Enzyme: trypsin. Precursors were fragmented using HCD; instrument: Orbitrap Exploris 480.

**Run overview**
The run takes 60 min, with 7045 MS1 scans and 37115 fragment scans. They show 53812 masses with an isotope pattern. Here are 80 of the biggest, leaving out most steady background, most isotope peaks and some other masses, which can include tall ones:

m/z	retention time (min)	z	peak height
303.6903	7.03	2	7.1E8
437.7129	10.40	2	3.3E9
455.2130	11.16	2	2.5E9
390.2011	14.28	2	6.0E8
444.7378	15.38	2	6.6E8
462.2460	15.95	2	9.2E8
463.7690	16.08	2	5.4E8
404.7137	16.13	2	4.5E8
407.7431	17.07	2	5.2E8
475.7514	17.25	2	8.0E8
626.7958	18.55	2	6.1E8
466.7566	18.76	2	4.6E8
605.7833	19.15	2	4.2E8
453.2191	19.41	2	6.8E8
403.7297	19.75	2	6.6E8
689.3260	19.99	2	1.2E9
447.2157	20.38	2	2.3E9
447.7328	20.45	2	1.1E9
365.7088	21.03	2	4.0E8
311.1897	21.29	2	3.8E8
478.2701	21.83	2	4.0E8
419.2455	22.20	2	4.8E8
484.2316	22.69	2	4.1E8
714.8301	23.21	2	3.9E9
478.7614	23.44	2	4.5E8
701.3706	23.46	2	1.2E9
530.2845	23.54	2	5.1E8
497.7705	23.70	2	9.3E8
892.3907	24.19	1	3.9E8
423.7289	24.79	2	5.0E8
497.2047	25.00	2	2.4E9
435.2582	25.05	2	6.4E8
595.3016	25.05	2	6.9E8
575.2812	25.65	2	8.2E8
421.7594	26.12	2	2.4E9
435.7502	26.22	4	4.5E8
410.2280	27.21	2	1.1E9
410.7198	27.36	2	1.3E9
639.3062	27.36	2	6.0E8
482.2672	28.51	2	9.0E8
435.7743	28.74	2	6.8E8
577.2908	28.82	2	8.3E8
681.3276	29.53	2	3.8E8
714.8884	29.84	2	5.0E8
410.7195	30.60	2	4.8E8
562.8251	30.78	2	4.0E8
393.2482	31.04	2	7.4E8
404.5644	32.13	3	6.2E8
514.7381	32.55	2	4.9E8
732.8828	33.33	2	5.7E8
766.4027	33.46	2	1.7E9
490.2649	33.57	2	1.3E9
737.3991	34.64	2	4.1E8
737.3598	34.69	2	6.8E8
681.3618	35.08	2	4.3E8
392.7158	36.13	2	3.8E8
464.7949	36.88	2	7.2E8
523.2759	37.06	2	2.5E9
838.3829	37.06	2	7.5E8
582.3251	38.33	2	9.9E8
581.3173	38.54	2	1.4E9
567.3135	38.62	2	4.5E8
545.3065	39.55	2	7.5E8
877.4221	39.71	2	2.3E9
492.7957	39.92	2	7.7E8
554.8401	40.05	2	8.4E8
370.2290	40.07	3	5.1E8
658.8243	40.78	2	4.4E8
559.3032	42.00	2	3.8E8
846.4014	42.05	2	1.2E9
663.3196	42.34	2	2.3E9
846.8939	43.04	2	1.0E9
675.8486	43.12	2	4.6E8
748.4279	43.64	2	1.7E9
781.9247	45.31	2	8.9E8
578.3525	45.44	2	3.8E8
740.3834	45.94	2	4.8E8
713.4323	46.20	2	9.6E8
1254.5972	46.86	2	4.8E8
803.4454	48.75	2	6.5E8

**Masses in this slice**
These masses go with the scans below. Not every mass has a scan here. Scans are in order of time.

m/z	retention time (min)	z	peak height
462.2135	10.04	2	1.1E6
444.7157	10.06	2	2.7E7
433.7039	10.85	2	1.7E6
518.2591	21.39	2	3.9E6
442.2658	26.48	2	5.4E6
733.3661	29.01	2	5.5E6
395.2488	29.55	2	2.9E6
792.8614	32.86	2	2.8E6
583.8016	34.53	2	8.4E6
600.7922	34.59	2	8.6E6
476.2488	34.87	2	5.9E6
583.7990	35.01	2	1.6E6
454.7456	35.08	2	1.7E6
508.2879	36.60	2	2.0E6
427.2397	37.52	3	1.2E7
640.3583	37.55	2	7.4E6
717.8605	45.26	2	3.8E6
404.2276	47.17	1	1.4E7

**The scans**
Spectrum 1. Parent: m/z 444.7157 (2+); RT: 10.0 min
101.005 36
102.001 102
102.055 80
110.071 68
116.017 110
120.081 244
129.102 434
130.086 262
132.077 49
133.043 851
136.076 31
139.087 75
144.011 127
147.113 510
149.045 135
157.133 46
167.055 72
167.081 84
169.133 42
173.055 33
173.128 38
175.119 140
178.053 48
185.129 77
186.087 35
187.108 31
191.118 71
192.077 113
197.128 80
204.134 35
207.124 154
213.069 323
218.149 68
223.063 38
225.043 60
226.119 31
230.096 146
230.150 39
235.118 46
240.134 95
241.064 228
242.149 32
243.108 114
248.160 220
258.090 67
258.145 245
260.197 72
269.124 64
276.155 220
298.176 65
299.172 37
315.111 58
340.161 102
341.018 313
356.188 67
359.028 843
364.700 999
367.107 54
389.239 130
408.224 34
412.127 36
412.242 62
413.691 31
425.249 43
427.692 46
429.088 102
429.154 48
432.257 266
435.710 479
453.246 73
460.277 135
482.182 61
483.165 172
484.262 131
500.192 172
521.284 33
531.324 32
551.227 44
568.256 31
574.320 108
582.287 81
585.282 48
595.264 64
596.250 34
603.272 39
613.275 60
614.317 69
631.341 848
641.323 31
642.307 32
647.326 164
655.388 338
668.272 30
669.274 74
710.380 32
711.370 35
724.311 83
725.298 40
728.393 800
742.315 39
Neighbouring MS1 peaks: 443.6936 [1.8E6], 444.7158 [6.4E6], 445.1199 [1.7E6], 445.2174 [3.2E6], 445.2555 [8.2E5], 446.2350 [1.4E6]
Hits:
1) C[+57.0215]PGNALEK - 99%
Peak identities:
102.055 → imm(E)
129.102 → y1-H2O
130.086 → y1-NH3
133.043 → a1
147.113 → y1
157.133 → internal-AL-CO
185.129 → internal-AL
186.087 → internal-NA
230.096 → a2
243.108 → internal-GNA
258.090 → b2
258.145 → y2-H2O
269.124 → internal-PGN
276.155 → y2
299.172 → internal-NAL
315.111 → b3
340.161 → internal-PGNA
356.188 → y7-NH3 2+
364.700 → y7 2+
389.239 → y3
412.127 → b4-NH3
429.154 → b4
435.710 → prec-H2O 2+
453.246 → internal-PGNAL
460.277 → y4
482.182 → b5-H2O
483.165 → b5-NH3
500.192 → b5
574.320 → y5
582.287 → internal-PGNALE
585.282 → a6
595.264 → b6-H2O
596.250 → b6-NH3
613.275 → b6
614.317 → y6-NH3
631.341 → y6
710.380 → y7-H2O
711.370 → y7-NH3
724.311 → b7-H2O
725.298 → b7-NH3
728.393 → y7
742.315 → b7

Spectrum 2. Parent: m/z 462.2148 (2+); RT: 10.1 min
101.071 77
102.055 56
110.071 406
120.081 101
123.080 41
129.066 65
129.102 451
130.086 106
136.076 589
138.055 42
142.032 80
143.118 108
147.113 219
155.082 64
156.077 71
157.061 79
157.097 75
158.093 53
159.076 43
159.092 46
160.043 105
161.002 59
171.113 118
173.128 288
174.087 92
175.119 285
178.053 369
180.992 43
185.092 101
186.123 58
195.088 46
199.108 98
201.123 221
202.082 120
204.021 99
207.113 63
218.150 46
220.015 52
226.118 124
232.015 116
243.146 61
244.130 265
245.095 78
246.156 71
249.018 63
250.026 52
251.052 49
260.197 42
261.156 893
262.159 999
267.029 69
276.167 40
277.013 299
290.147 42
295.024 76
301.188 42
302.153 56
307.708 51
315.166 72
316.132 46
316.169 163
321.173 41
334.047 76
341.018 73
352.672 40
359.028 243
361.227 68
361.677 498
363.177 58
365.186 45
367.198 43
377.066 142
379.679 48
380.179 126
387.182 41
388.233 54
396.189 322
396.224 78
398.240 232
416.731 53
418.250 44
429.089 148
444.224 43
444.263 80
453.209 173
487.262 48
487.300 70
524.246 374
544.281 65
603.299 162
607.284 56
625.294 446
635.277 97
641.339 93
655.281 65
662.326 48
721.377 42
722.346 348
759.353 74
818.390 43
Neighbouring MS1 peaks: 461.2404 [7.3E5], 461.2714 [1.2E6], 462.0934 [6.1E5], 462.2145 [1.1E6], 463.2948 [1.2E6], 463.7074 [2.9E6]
Hits:
1) GGSPTAYDR - 99%
Peak identities:
136.076 → imm(Y)
158.093 → y1-NH3
174.087 → a3
175.119 → y1
202.082 → b3
290.147 → y2
352.672 → y6-H2O 2+
361.677 → y6 2+
396.189 → y7-H2O 2+
453.209 → y3
524.246 → y4
607.284 → y5-H2O
625.294 → y5
722.346 → y6

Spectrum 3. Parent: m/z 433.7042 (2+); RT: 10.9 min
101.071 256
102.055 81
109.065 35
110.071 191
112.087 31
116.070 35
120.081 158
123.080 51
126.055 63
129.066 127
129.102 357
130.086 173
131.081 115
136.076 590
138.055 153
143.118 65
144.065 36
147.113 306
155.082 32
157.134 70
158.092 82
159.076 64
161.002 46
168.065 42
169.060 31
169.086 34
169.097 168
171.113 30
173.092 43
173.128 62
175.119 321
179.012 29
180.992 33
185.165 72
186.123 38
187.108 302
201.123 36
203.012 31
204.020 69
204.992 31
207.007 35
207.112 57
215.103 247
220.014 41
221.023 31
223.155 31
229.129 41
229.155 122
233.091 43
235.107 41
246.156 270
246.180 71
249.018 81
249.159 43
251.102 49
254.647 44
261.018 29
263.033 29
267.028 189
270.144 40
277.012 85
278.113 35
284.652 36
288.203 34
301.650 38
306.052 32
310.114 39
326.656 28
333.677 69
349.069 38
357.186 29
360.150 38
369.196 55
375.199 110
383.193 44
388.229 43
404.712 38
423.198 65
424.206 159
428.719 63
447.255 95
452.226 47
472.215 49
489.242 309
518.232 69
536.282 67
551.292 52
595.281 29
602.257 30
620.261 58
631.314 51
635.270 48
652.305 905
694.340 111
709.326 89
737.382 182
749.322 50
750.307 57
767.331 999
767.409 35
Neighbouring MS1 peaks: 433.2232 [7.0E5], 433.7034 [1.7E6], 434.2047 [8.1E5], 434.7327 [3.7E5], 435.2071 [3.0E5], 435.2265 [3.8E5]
Hits:
1) VDYNEAR - 99%
Peak identities:
102.055 → imm(E)
112.087 → imm(R-NH3)
136.076 → imm(Y)
158.092 → y1-NH3
175.119 → y1
187.108 → a2
215.103 → b2
229.129 → y2-NH3
246.156 → y2
278.113 → internal-YN
326.656 → y5 2+
357.186 → y3-H2O
375.199 → y3
472.215 → y4-NH3
489.242 → y4
652.305 → y5
749.322 → y6-H2O
750.307 → y6-NH3
767.331 → y6

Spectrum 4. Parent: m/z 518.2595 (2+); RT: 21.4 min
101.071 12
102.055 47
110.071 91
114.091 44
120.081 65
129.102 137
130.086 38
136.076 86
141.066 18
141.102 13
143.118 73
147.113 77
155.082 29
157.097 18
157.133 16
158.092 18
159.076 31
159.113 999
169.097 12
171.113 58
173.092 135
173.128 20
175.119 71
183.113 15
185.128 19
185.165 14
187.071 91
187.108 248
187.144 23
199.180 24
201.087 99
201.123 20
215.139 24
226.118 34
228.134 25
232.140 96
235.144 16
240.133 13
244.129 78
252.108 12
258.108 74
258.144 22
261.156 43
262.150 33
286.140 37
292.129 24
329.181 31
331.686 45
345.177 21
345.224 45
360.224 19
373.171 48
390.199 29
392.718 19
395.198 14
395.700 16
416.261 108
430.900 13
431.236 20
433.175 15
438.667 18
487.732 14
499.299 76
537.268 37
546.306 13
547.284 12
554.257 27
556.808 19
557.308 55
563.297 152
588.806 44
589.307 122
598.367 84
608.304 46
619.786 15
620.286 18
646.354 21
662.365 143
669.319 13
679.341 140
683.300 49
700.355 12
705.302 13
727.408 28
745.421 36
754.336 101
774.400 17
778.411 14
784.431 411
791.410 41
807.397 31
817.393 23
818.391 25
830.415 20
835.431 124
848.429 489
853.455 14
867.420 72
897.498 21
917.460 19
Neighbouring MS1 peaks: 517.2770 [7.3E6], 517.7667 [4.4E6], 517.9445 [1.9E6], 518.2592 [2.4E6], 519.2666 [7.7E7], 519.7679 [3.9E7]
Hits:
1) AEGVAAFNEK - 99%
Peak identities:
102.055 → imm(E)
120.081 → imm(F)
129.102 → y1-H2O
130.086 → y1-NH3
147.113 → y1
173.092 → a2
201.087 → b2
258.108 → b3
258.144 → y2-H2O
373.171 → y3-NH3
390.199 → y3
537.268 → y4
608.304 → y5
679.341 → y6
778.411 → y7
835.431 → y8

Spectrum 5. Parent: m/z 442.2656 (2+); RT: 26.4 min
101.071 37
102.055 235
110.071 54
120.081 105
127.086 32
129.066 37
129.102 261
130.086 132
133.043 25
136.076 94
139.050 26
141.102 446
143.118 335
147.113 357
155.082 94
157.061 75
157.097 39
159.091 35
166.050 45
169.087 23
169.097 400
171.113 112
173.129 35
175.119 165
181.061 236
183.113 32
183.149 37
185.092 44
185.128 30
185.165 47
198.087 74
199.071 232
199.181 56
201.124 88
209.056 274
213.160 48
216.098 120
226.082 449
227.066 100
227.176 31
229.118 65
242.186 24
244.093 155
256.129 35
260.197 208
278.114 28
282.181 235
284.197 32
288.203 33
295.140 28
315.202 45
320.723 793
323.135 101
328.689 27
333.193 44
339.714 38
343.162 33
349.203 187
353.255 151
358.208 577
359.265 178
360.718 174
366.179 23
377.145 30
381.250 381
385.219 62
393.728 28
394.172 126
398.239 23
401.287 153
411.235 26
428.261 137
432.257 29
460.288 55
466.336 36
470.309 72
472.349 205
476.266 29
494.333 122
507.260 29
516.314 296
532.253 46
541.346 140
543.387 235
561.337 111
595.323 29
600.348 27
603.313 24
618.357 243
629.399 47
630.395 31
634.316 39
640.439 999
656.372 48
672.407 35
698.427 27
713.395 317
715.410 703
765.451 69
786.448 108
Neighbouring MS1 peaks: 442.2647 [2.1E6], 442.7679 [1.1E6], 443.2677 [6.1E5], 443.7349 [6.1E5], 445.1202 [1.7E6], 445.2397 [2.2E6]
Hits:
1) ENPALVIK - 99%
Peak identities:
102.055 → a1
129.102 → y1-H2O
130.086 → y1-NH3
147.113 → y1
216.098 → a2
226.082 → b2-H2O
227.066 → b2-NH3
242.186 → y2-H2O
244.093 → b2
260.197 → y2
282.181 → internal-PAL
284.197 → internal-ALV
320.723 → y6 2+
323.135 → b3-H2O
359.265 → y3
381.250 → internal-PALV
394.172 → b4-H2O
472.349 → y4
494.333 → internal-PALVI
507.260 → b5-H2O
543.387 → y5
640.439 → y6

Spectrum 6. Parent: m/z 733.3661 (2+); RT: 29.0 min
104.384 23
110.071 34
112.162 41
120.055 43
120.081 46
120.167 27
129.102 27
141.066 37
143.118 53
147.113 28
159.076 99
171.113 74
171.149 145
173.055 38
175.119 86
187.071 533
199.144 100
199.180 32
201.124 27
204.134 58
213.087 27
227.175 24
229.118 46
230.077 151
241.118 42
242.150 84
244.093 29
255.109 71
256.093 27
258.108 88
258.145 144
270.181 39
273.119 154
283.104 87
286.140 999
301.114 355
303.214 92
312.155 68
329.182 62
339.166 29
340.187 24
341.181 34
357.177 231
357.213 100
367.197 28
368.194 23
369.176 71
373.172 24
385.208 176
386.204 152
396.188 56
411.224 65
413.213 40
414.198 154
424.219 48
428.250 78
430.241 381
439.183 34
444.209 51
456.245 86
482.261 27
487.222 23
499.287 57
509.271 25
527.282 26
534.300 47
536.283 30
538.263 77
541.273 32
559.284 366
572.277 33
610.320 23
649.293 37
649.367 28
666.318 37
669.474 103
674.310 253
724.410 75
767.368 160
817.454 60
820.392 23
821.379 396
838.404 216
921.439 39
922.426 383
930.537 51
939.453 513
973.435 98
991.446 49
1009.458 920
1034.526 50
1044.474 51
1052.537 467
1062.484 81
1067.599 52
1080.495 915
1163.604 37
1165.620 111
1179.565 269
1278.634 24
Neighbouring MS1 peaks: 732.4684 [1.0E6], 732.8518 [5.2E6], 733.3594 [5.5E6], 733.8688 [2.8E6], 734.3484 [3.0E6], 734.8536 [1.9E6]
Hits:
1) GDGAILTATQNGYGK - 99%
Peak identities:
129.102 → y1-H2O
147.113 → y1
173.055 → b2
204.134 → y2
230.077 → b3
242.150 → internal-GAI
244.093 → internal-DGA
273.119 → a4
283.104 → b4-H2O
301.114 → b4
357.177 → internal-DGAI
367.197 → y3
386.204 → a5
396.188 → b5-H2O
414.198 → b5
424.219 → y4
499.287 → a6
509.271 → b6-H2O
527.282 → b6
538.263 → y5
610.320 → b7-H2O
649.293 → y6-NH3
666.318 → y6
767.368 → y7
820.392 → y8-H2O
821.379 → y8-NH3
838.404 → y8
921.439 → y9-H2O
922.426 → y9-NH3
939.453 → y9
1034.526 → y10-H2O
1052.537 → y10
1165.620 → y11
Probably mixed in: GEVVASTFDEPASR, 2+, precursor 732.85. Ions: y1 175.119, b2 187.071, b3 286.140, b4 385.208, y4 430.241, b5 456.245, y5 559.284, y6 674.310, y9 1009.458, y10 1080.495, y11 1179.565, y12 1278.634

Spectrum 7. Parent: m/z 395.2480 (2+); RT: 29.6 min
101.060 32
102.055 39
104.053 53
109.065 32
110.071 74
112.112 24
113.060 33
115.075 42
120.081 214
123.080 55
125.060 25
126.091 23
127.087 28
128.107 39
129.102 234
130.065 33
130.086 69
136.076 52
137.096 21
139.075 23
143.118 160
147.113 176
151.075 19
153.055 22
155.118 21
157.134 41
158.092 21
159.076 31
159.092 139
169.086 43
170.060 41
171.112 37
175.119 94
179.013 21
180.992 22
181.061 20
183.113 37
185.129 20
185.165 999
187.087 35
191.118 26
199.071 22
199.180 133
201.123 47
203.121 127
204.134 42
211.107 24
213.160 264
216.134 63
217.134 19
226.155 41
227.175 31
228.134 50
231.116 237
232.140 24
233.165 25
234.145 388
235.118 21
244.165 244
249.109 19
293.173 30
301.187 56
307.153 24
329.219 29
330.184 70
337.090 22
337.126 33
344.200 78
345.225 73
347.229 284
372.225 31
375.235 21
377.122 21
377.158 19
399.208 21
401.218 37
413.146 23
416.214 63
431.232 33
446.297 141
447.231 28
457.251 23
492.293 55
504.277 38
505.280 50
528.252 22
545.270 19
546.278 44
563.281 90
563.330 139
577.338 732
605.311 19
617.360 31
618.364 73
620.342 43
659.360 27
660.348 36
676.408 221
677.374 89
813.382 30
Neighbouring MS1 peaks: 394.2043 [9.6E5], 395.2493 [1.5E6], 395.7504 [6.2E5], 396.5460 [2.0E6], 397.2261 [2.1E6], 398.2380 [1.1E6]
Hits:
1) LVMVISK - 99%
Peak identities:
104.053 → imm(M)
129.102 → y1-H2O
130.086 → y1-NH3
147.113 → y1
183.113 → internal-IS-H2O
185.165 → a2
201.123 → internal-IS
203.121 → internal-VM-CO
213.160 → b2
216.134 → y2-H2O
231.116 → internal-VM
234.145 → y2
329.219 → y3-H2O
330.184 → internal-VMV
344.200 → b3
347.229 → y3
431.232 → internal-MVIS
446.297 → y4
577.338 → y5
676.408 → y6

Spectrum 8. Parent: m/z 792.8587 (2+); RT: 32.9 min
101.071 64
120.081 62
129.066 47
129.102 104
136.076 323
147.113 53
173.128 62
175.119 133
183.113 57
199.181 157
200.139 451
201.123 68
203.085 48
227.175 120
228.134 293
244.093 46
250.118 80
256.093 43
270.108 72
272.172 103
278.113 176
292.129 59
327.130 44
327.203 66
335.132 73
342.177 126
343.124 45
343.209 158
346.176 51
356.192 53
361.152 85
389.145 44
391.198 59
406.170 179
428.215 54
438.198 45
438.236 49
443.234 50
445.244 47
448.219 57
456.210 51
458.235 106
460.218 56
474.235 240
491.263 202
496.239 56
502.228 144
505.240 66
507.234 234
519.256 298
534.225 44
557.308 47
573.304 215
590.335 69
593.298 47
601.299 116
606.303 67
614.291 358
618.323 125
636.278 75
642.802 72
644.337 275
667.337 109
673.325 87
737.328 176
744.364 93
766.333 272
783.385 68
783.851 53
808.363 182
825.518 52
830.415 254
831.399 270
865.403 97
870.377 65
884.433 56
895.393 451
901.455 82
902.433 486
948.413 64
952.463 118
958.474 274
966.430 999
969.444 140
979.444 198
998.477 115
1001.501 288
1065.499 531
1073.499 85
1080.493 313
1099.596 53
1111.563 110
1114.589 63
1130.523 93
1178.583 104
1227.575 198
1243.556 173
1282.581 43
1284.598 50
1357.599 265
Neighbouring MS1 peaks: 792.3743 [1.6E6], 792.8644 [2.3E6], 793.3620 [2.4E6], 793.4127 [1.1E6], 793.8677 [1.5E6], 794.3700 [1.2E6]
Hits:
1) NINYTNVC[+57.0215]VTAC[+57.0215]R - 90%
Peak identities:
136.076 → imm(Y)
175.119 → y1
200.139 → a2
228.134 → b2
342.177 → b3
361.152 → internal-C[+57.0215]VT
391.198 → internal-INY
505.240 → b4
507.234 → y4
606.303 → y5
766.333 → y6
865.403 → y7
1080.493 → y9
1243.556 → y10
1357.599 → y11

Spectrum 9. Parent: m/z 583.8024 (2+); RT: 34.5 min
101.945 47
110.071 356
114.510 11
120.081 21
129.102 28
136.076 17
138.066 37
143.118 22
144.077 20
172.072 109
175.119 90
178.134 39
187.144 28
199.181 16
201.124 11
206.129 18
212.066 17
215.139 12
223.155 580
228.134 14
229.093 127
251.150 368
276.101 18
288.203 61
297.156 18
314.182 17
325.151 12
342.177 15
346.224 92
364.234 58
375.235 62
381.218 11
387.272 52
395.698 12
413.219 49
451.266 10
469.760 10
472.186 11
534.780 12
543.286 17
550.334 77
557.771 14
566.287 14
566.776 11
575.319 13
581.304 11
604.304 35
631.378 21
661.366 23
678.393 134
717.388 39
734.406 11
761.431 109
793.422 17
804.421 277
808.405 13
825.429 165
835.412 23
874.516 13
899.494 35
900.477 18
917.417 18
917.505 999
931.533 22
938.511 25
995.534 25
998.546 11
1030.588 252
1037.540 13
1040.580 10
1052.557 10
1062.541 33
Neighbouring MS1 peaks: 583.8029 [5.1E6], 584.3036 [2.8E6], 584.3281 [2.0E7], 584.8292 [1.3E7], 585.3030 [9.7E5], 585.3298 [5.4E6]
Hits:
1) NGGIM[+15.9949]QYVLR - 99%
Peak identities:
136.076 → imm(Y)
144.077 → a2
172.072 → b2
175.119 → y1
212.066 → b3-NH3
228.134 → internal-GGI
229.093 → b3
288.203 → y2
314.182 → a4
325.151 → b4-NH3
342.177 → b4
381.218 → y6-CH4SO 2+
387.272 → y3
413.219 → y6 2+
469.760 → y7 2+
472.186 → b5-NH3
550.334 → y4
661.366 → y5-NH3
678.393 → y5
761.431 → y6-CH4SO
808.405 → y6-NH3
825.429 → y6
874.516 → y7-CH4SO
931.533 → y8-CH4SO
938.511 → y7
995.534 → y8
1052.557 → y9
Probably mixed in: HIISINDLSR, 2+, precursor 584.33. Ions: b2 251.150, b3 364.234, y3 375.235, b4 451.266, y5 604.304, y6 717.388, b7 793.422, y7 804.421, y8 917.505, y9 1030.588

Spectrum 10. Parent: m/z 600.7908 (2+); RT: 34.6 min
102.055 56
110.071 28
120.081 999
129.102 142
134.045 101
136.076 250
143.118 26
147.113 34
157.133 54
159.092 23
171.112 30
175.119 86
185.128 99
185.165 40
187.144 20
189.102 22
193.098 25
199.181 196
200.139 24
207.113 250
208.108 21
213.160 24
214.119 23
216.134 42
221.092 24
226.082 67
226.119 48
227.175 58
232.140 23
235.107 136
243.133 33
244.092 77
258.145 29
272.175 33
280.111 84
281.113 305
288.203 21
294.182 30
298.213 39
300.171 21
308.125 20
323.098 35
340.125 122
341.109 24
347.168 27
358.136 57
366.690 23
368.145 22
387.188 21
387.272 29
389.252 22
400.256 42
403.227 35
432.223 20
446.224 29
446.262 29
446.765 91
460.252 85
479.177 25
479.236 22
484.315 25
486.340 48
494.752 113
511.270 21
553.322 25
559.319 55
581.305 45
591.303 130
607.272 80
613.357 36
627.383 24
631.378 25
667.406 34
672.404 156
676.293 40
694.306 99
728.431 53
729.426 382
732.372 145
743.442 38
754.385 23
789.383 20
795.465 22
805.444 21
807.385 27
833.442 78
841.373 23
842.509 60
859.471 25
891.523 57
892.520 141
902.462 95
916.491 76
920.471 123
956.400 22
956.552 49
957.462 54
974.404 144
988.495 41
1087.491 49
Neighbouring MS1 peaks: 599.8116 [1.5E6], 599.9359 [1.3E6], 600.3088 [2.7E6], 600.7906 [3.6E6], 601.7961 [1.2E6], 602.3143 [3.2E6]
Hits:
1) LLKEEGYSFD - 99%
Peak identities:
102.055 → imm(E)
120.081 → imm(F)
134.045 → y1
136.076 → imm(Y)
199.181 → a2
227.175 → b2
281.113 → y2
308.125 → internal-GYS
368.145 → y3
387.188 → internal-KEE
479.177 → internal-EEGY
484.315 → b4
613.357 → b5
805.444 → a7
833.442 → b7
902.462 → b8-H2O
920.471 → b8
956.400 → y8-H2O
974.404 → y8
1087.491 → y9

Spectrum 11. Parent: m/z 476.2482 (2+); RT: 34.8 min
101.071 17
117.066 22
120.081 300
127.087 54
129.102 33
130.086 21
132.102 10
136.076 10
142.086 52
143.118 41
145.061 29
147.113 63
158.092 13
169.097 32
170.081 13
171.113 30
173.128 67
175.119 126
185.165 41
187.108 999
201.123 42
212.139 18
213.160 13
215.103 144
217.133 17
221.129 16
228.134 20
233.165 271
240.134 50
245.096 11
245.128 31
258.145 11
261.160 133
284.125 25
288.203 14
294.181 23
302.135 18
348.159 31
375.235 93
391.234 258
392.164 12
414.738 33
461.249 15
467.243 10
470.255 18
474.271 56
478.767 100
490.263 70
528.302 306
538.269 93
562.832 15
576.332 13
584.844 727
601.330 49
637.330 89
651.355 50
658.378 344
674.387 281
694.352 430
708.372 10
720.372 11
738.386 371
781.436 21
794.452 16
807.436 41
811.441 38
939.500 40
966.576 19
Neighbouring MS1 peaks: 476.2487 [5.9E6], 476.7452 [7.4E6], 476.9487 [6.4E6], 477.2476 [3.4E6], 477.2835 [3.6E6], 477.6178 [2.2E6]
Hits:
1) GSIGFDSLR - 99%
Peak identities:
117.066 → a2
120.081 → imm(F)
145.061 → b2
158.092 → y1-NH3
175.119 → y1
240.134 → b3-H2O
258.145 → b3
288.203 → y2
375.235 → y3
467.243 → prec-H2O 2+
490.263 → y4
637.330 → y5
694.352 → y6
807.436 → y7

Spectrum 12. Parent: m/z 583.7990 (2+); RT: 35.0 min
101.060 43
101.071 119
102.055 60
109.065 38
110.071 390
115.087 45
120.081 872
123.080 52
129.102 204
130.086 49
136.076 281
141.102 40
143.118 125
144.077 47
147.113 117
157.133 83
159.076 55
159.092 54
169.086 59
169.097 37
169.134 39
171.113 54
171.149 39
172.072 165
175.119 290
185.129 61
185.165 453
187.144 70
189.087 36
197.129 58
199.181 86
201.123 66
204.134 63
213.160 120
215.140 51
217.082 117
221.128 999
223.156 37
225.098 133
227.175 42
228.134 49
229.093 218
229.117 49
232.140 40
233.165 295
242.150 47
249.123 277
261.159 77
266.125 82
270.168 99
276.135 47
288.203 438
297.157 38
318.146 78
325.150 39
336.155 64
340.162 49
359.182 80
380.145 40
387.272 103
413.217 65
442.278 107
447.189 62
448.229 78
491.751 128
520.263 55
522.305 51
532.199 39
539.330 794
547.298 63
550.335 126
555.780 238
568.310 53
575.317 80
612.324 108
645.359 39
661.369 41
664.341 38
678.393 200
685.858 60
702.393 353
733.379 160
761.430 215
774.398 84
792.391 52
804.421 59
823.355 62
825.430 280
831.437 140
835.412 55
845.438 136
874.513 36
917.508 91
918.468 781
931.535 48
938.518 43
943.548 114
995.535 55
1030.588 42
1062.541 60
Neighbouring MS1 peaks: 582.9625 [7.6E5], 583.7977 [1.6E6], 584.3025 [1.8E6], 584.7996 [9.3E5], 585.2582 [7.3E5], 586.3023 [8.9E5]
The same precursor as scan 9. Recurring here: scan 9's y2, y3, y4, y5, y6, y6 2+, y7 and y8.
Hits:
1) NGGIM[+15.9949]QYVLR - 90%
Peak identities:
101.071 → imm(Q)
136.076 → imm(Y)
144.077 → a2
172.072 → b2
175.119 → y1
229.093 → b3
288.203 → y2
325.150 → b4-NH3
387.272 → y3
413.217 → y6 2+
550.335 → y4
661.369 → y5-NH3
678.393 → y5
761.430 → y6-CH4SO
825.430 → y6
874.513 → y7-CH4SO
931.535 → y8-CH4SO
938.518 → y7
995.535 → y8

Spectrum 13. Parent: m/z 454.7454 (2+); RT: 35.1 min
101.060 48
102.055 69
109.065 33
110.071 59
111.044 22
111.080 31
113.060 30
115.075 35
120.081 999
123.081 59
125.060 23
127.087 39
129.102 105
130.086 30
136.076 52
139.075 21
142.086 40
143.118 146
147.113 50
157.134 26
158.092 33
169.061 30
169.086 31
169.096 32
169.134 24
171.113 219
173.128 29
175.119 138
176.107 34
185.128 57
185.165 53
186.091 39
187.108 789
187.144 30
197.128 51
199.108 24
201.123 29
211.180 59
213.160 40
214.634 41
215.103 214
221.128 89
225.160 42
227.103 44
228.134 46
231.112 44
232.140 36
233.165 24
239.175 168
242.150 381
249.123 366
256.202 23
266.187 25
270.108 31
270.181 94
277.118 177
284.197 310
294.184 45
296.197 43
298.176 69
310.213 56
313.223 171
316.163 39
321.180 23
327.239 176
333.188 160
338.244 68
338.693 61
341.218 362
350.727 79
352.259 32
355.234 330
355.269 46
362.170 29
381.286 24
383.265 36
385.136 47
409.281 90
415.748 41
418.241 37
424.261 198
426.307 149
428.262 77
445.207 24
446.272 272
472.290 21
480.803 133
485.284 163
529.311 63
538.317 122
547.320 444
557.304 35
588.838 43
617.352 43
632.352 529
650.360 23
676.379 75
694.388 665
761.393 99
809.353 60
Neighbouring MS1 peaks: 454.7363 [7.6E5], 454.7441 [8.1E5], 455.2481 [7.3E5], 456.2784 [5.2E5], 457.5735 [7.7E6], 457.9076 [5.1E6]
Hits:
1) DVFTITGR - 99%
Peak identities:
120.081 → imm(F)
158.092 → y1-NH3
175.119 → y1
187.108 → a2
214.634 → y4-H2O 2+
215.103 → b2
232.140 → y2
316.163 → y3-NH3
333.188 → y3
338.693 → y6-H2O 2+
362.170 → b3
428.262 → y4-H2O
445.207 → b4-H2O
446.272 → y4
529.311 → y5-H2O
547.320 → y5
676.379 → y6-H2O
694.388 → y6

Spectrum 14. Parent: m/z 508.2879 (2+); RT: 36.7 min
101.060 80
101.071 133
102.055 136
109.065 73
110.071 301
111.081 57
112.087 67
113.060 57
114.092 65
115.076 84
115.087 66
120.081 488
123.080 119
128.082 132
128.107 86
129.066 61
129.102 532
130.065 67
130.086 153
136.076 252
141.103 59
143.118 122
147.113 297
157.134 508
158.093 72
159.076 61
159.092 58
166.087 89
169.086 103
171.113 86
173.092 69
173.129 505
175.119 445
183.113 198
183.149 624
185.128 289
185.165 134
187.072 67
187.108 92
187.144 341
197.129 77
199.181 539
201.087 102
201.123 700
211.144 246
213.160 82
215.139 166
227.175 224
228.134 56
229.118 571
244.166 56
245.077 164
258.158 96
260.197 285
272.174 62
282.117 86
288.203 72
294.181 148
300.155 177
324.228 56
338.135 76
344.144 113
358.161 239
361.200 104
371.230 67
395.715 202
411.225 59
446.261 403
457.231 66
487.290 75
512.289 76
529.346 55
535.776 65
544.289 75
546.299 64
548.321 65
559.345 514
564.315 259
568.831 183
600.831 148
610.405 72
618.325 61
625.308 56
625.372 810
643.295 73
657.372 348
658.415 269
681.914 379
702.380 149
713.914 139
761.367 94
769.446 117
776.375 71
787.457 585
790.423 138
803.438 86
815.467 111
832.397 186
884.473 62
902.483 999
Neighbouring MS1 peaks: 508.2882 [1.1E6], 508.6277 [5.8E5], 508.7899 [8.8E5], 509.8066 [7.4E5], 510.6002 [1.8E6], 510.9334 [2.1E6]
Hits:
1) IDEVLGELK - 99%
Peak identities:
102.055 → imm(E)
129.102 → y1-H2O
130.086 → y1-NH3
147.113 → y1
201.123 → a2
229.118 → b2
260.197 → y2
300.155 → internal-LGE
344.144 → internal-DEV
358.161 → b3
371.230 → y3-H2O
446.261 → y4
457.231 → b4
559.345 → y5
658.415 → y6
769.446 → y7-H2O
787.457 → y7
884.473 → y8-H2O
902.483 → y8

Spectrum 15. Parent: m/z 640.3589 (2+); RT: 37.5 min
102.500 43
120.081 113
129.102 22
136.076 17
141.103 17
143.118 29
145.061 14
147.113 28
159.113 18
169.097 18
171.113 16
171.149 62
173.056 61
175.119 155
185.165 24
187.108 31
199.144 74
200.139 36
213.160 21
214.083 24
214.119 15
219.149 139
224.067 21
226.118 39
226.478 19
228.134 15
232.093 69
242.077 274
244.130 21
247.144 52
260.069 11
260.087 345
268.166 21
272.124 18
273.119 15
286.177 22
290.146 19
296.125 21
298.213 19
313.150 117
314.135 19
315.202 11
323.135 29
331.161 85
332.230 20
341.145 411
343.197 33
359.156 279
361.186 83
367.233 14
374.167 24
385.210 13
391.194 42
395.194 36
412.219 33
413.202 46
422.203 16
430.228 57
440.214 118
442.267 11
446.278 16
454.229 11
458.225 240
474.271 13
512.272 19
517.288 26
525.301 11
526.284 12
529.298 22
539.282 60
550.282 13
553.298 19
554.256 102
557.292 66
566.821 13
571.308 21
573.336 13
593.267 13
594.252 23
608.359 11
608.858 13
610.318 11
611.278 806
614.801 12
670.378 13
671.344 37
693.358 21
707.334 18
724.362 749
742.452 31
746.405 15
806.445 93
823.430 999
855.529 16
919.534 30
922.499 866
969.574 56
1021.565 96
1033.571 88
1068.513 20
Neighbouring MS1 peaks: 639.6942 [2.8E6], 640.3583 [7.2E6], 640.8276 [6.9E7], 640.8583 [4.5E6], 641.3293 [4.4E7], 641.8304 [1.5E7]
Hits:
1) FVNILM[+15.9949]VDGKK - 90%
Peak identities:
120.081 → imm(F)
129.102 → y1-H2O
147.113 → y1
219.149 → a2
247.144 → b2
315.202 → y3-NH3
332.230 → y3
361.186 → b3
430.228 → y4-NH3
446.278 → a4
474.271 → b4
517.288 → y9 2+
529.298 → y5-NH3
566.821 → y10 2+
608.359 → prec-CH4SO 2+
608.858 → prec-CH4SO 2+ iso1
693.358 → y6
806.445 → y7
855.529 → y8-CH4SO
919.534 → y8
969.574 → y9-CH4SO
1033.571 → y9
Probably mixed in: DGSVVVLGYTDR, 2+, precursor 640.83. Ions: b2 173.056, y1 175.119, b3 260.087, y2 290.146, b4 359.156, y3 391.194, b5 458.225, y4 554.256, b6 557.292, y5 611.278, b7 670.378, y6 724.362, y7 823.430, y8 922.499, y9 1021.565

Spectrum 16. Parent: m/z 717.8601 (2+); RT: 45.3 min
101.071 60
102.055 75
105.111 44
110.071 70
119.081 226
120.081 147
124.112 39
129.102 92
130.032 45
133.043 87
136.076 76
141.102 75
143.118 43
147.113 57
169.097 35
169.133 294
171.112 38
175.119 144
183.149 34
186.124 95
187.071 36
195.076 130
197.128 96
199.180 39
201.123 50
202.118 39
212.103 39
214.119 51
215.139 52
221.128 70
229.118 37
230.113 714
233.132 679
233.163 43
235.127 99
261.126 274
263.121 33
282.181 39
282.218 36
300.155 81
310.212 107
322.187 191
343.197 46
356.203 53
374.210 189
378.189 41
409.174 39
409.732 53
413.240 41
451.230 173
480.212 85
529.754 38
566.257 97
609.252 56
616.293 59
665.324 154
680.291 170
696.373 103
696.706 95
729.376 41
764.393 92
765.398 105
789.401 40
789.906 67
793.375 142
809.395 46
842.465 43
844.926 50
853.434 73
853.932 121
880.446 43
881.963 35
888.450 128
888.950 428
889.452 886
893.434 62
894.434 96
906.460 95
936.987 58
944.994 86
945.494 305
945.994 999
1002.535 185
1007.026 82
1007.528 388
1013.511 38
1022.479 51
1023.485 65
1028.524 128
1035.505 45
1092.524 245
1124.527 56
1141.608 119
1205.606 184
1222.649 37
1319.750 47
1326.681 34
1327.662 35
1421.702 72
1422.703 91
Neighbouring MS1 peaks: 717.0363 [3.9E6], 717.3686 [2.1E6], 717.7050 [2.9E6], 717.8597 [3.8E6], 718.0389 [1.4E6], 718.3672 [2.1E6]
Hits:
1) TQIGELIAEAM[+15.9949]DK - 99%
Peak identities:
101.071 → imm(Q)
102.055 → imm(E)
129.102 → y1-H2O
147.113 → y1
202.118 → a2
212.103 → b2-H2O
230.113 → b2
343.197 → b3
409.174 → y3
480.212 → y4
609.252 → y5
616.293 → y6-CH4SO
680.291 → y6
729.376 → y7-CH4SO
793.375 → y7
842.465 → y8-CH4SO
888.450 → y8-H2O
906.460 → y8
1028.524 → y10-CH4SO
1035.505 → y9
1092.524 → y10
1141.608 → y11-CH4SO
1205.606 → y11

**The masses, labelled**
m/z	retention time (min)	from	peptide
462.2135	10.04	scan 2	GGSPTAYDR
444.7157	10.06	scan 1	C[+57.0215]PGNALEK
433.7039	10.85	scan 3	VDYNEAR
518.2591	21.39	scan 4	AEGVAAFNEK
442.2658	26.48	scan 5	ENPALVIK
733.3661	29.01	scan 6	GDGAILTATQNGYGK
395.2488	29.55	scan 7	LVMVISK
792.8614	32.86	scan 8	NINYTNVC[+57.0215]VTAC[+57.0215]R
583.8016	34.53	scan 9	NGGIM[+15.9949]QYVLR
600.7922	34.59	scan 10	LLKEEGYSFD
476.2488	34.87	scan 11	GSIGFDSLR
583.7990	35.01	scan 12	NGGIM[+15.9949]QYVLR
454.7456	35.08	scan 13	DVFTITGR
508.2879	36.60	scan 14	IDEVLGELK
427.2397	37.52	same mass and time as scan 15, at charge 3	FVNILM[+15.9949]VDGKK
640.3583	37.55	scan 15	FVNILM[+15.9949]VDGKK
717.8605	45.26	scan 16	TQIGELIAEAM[+15.9949]DK
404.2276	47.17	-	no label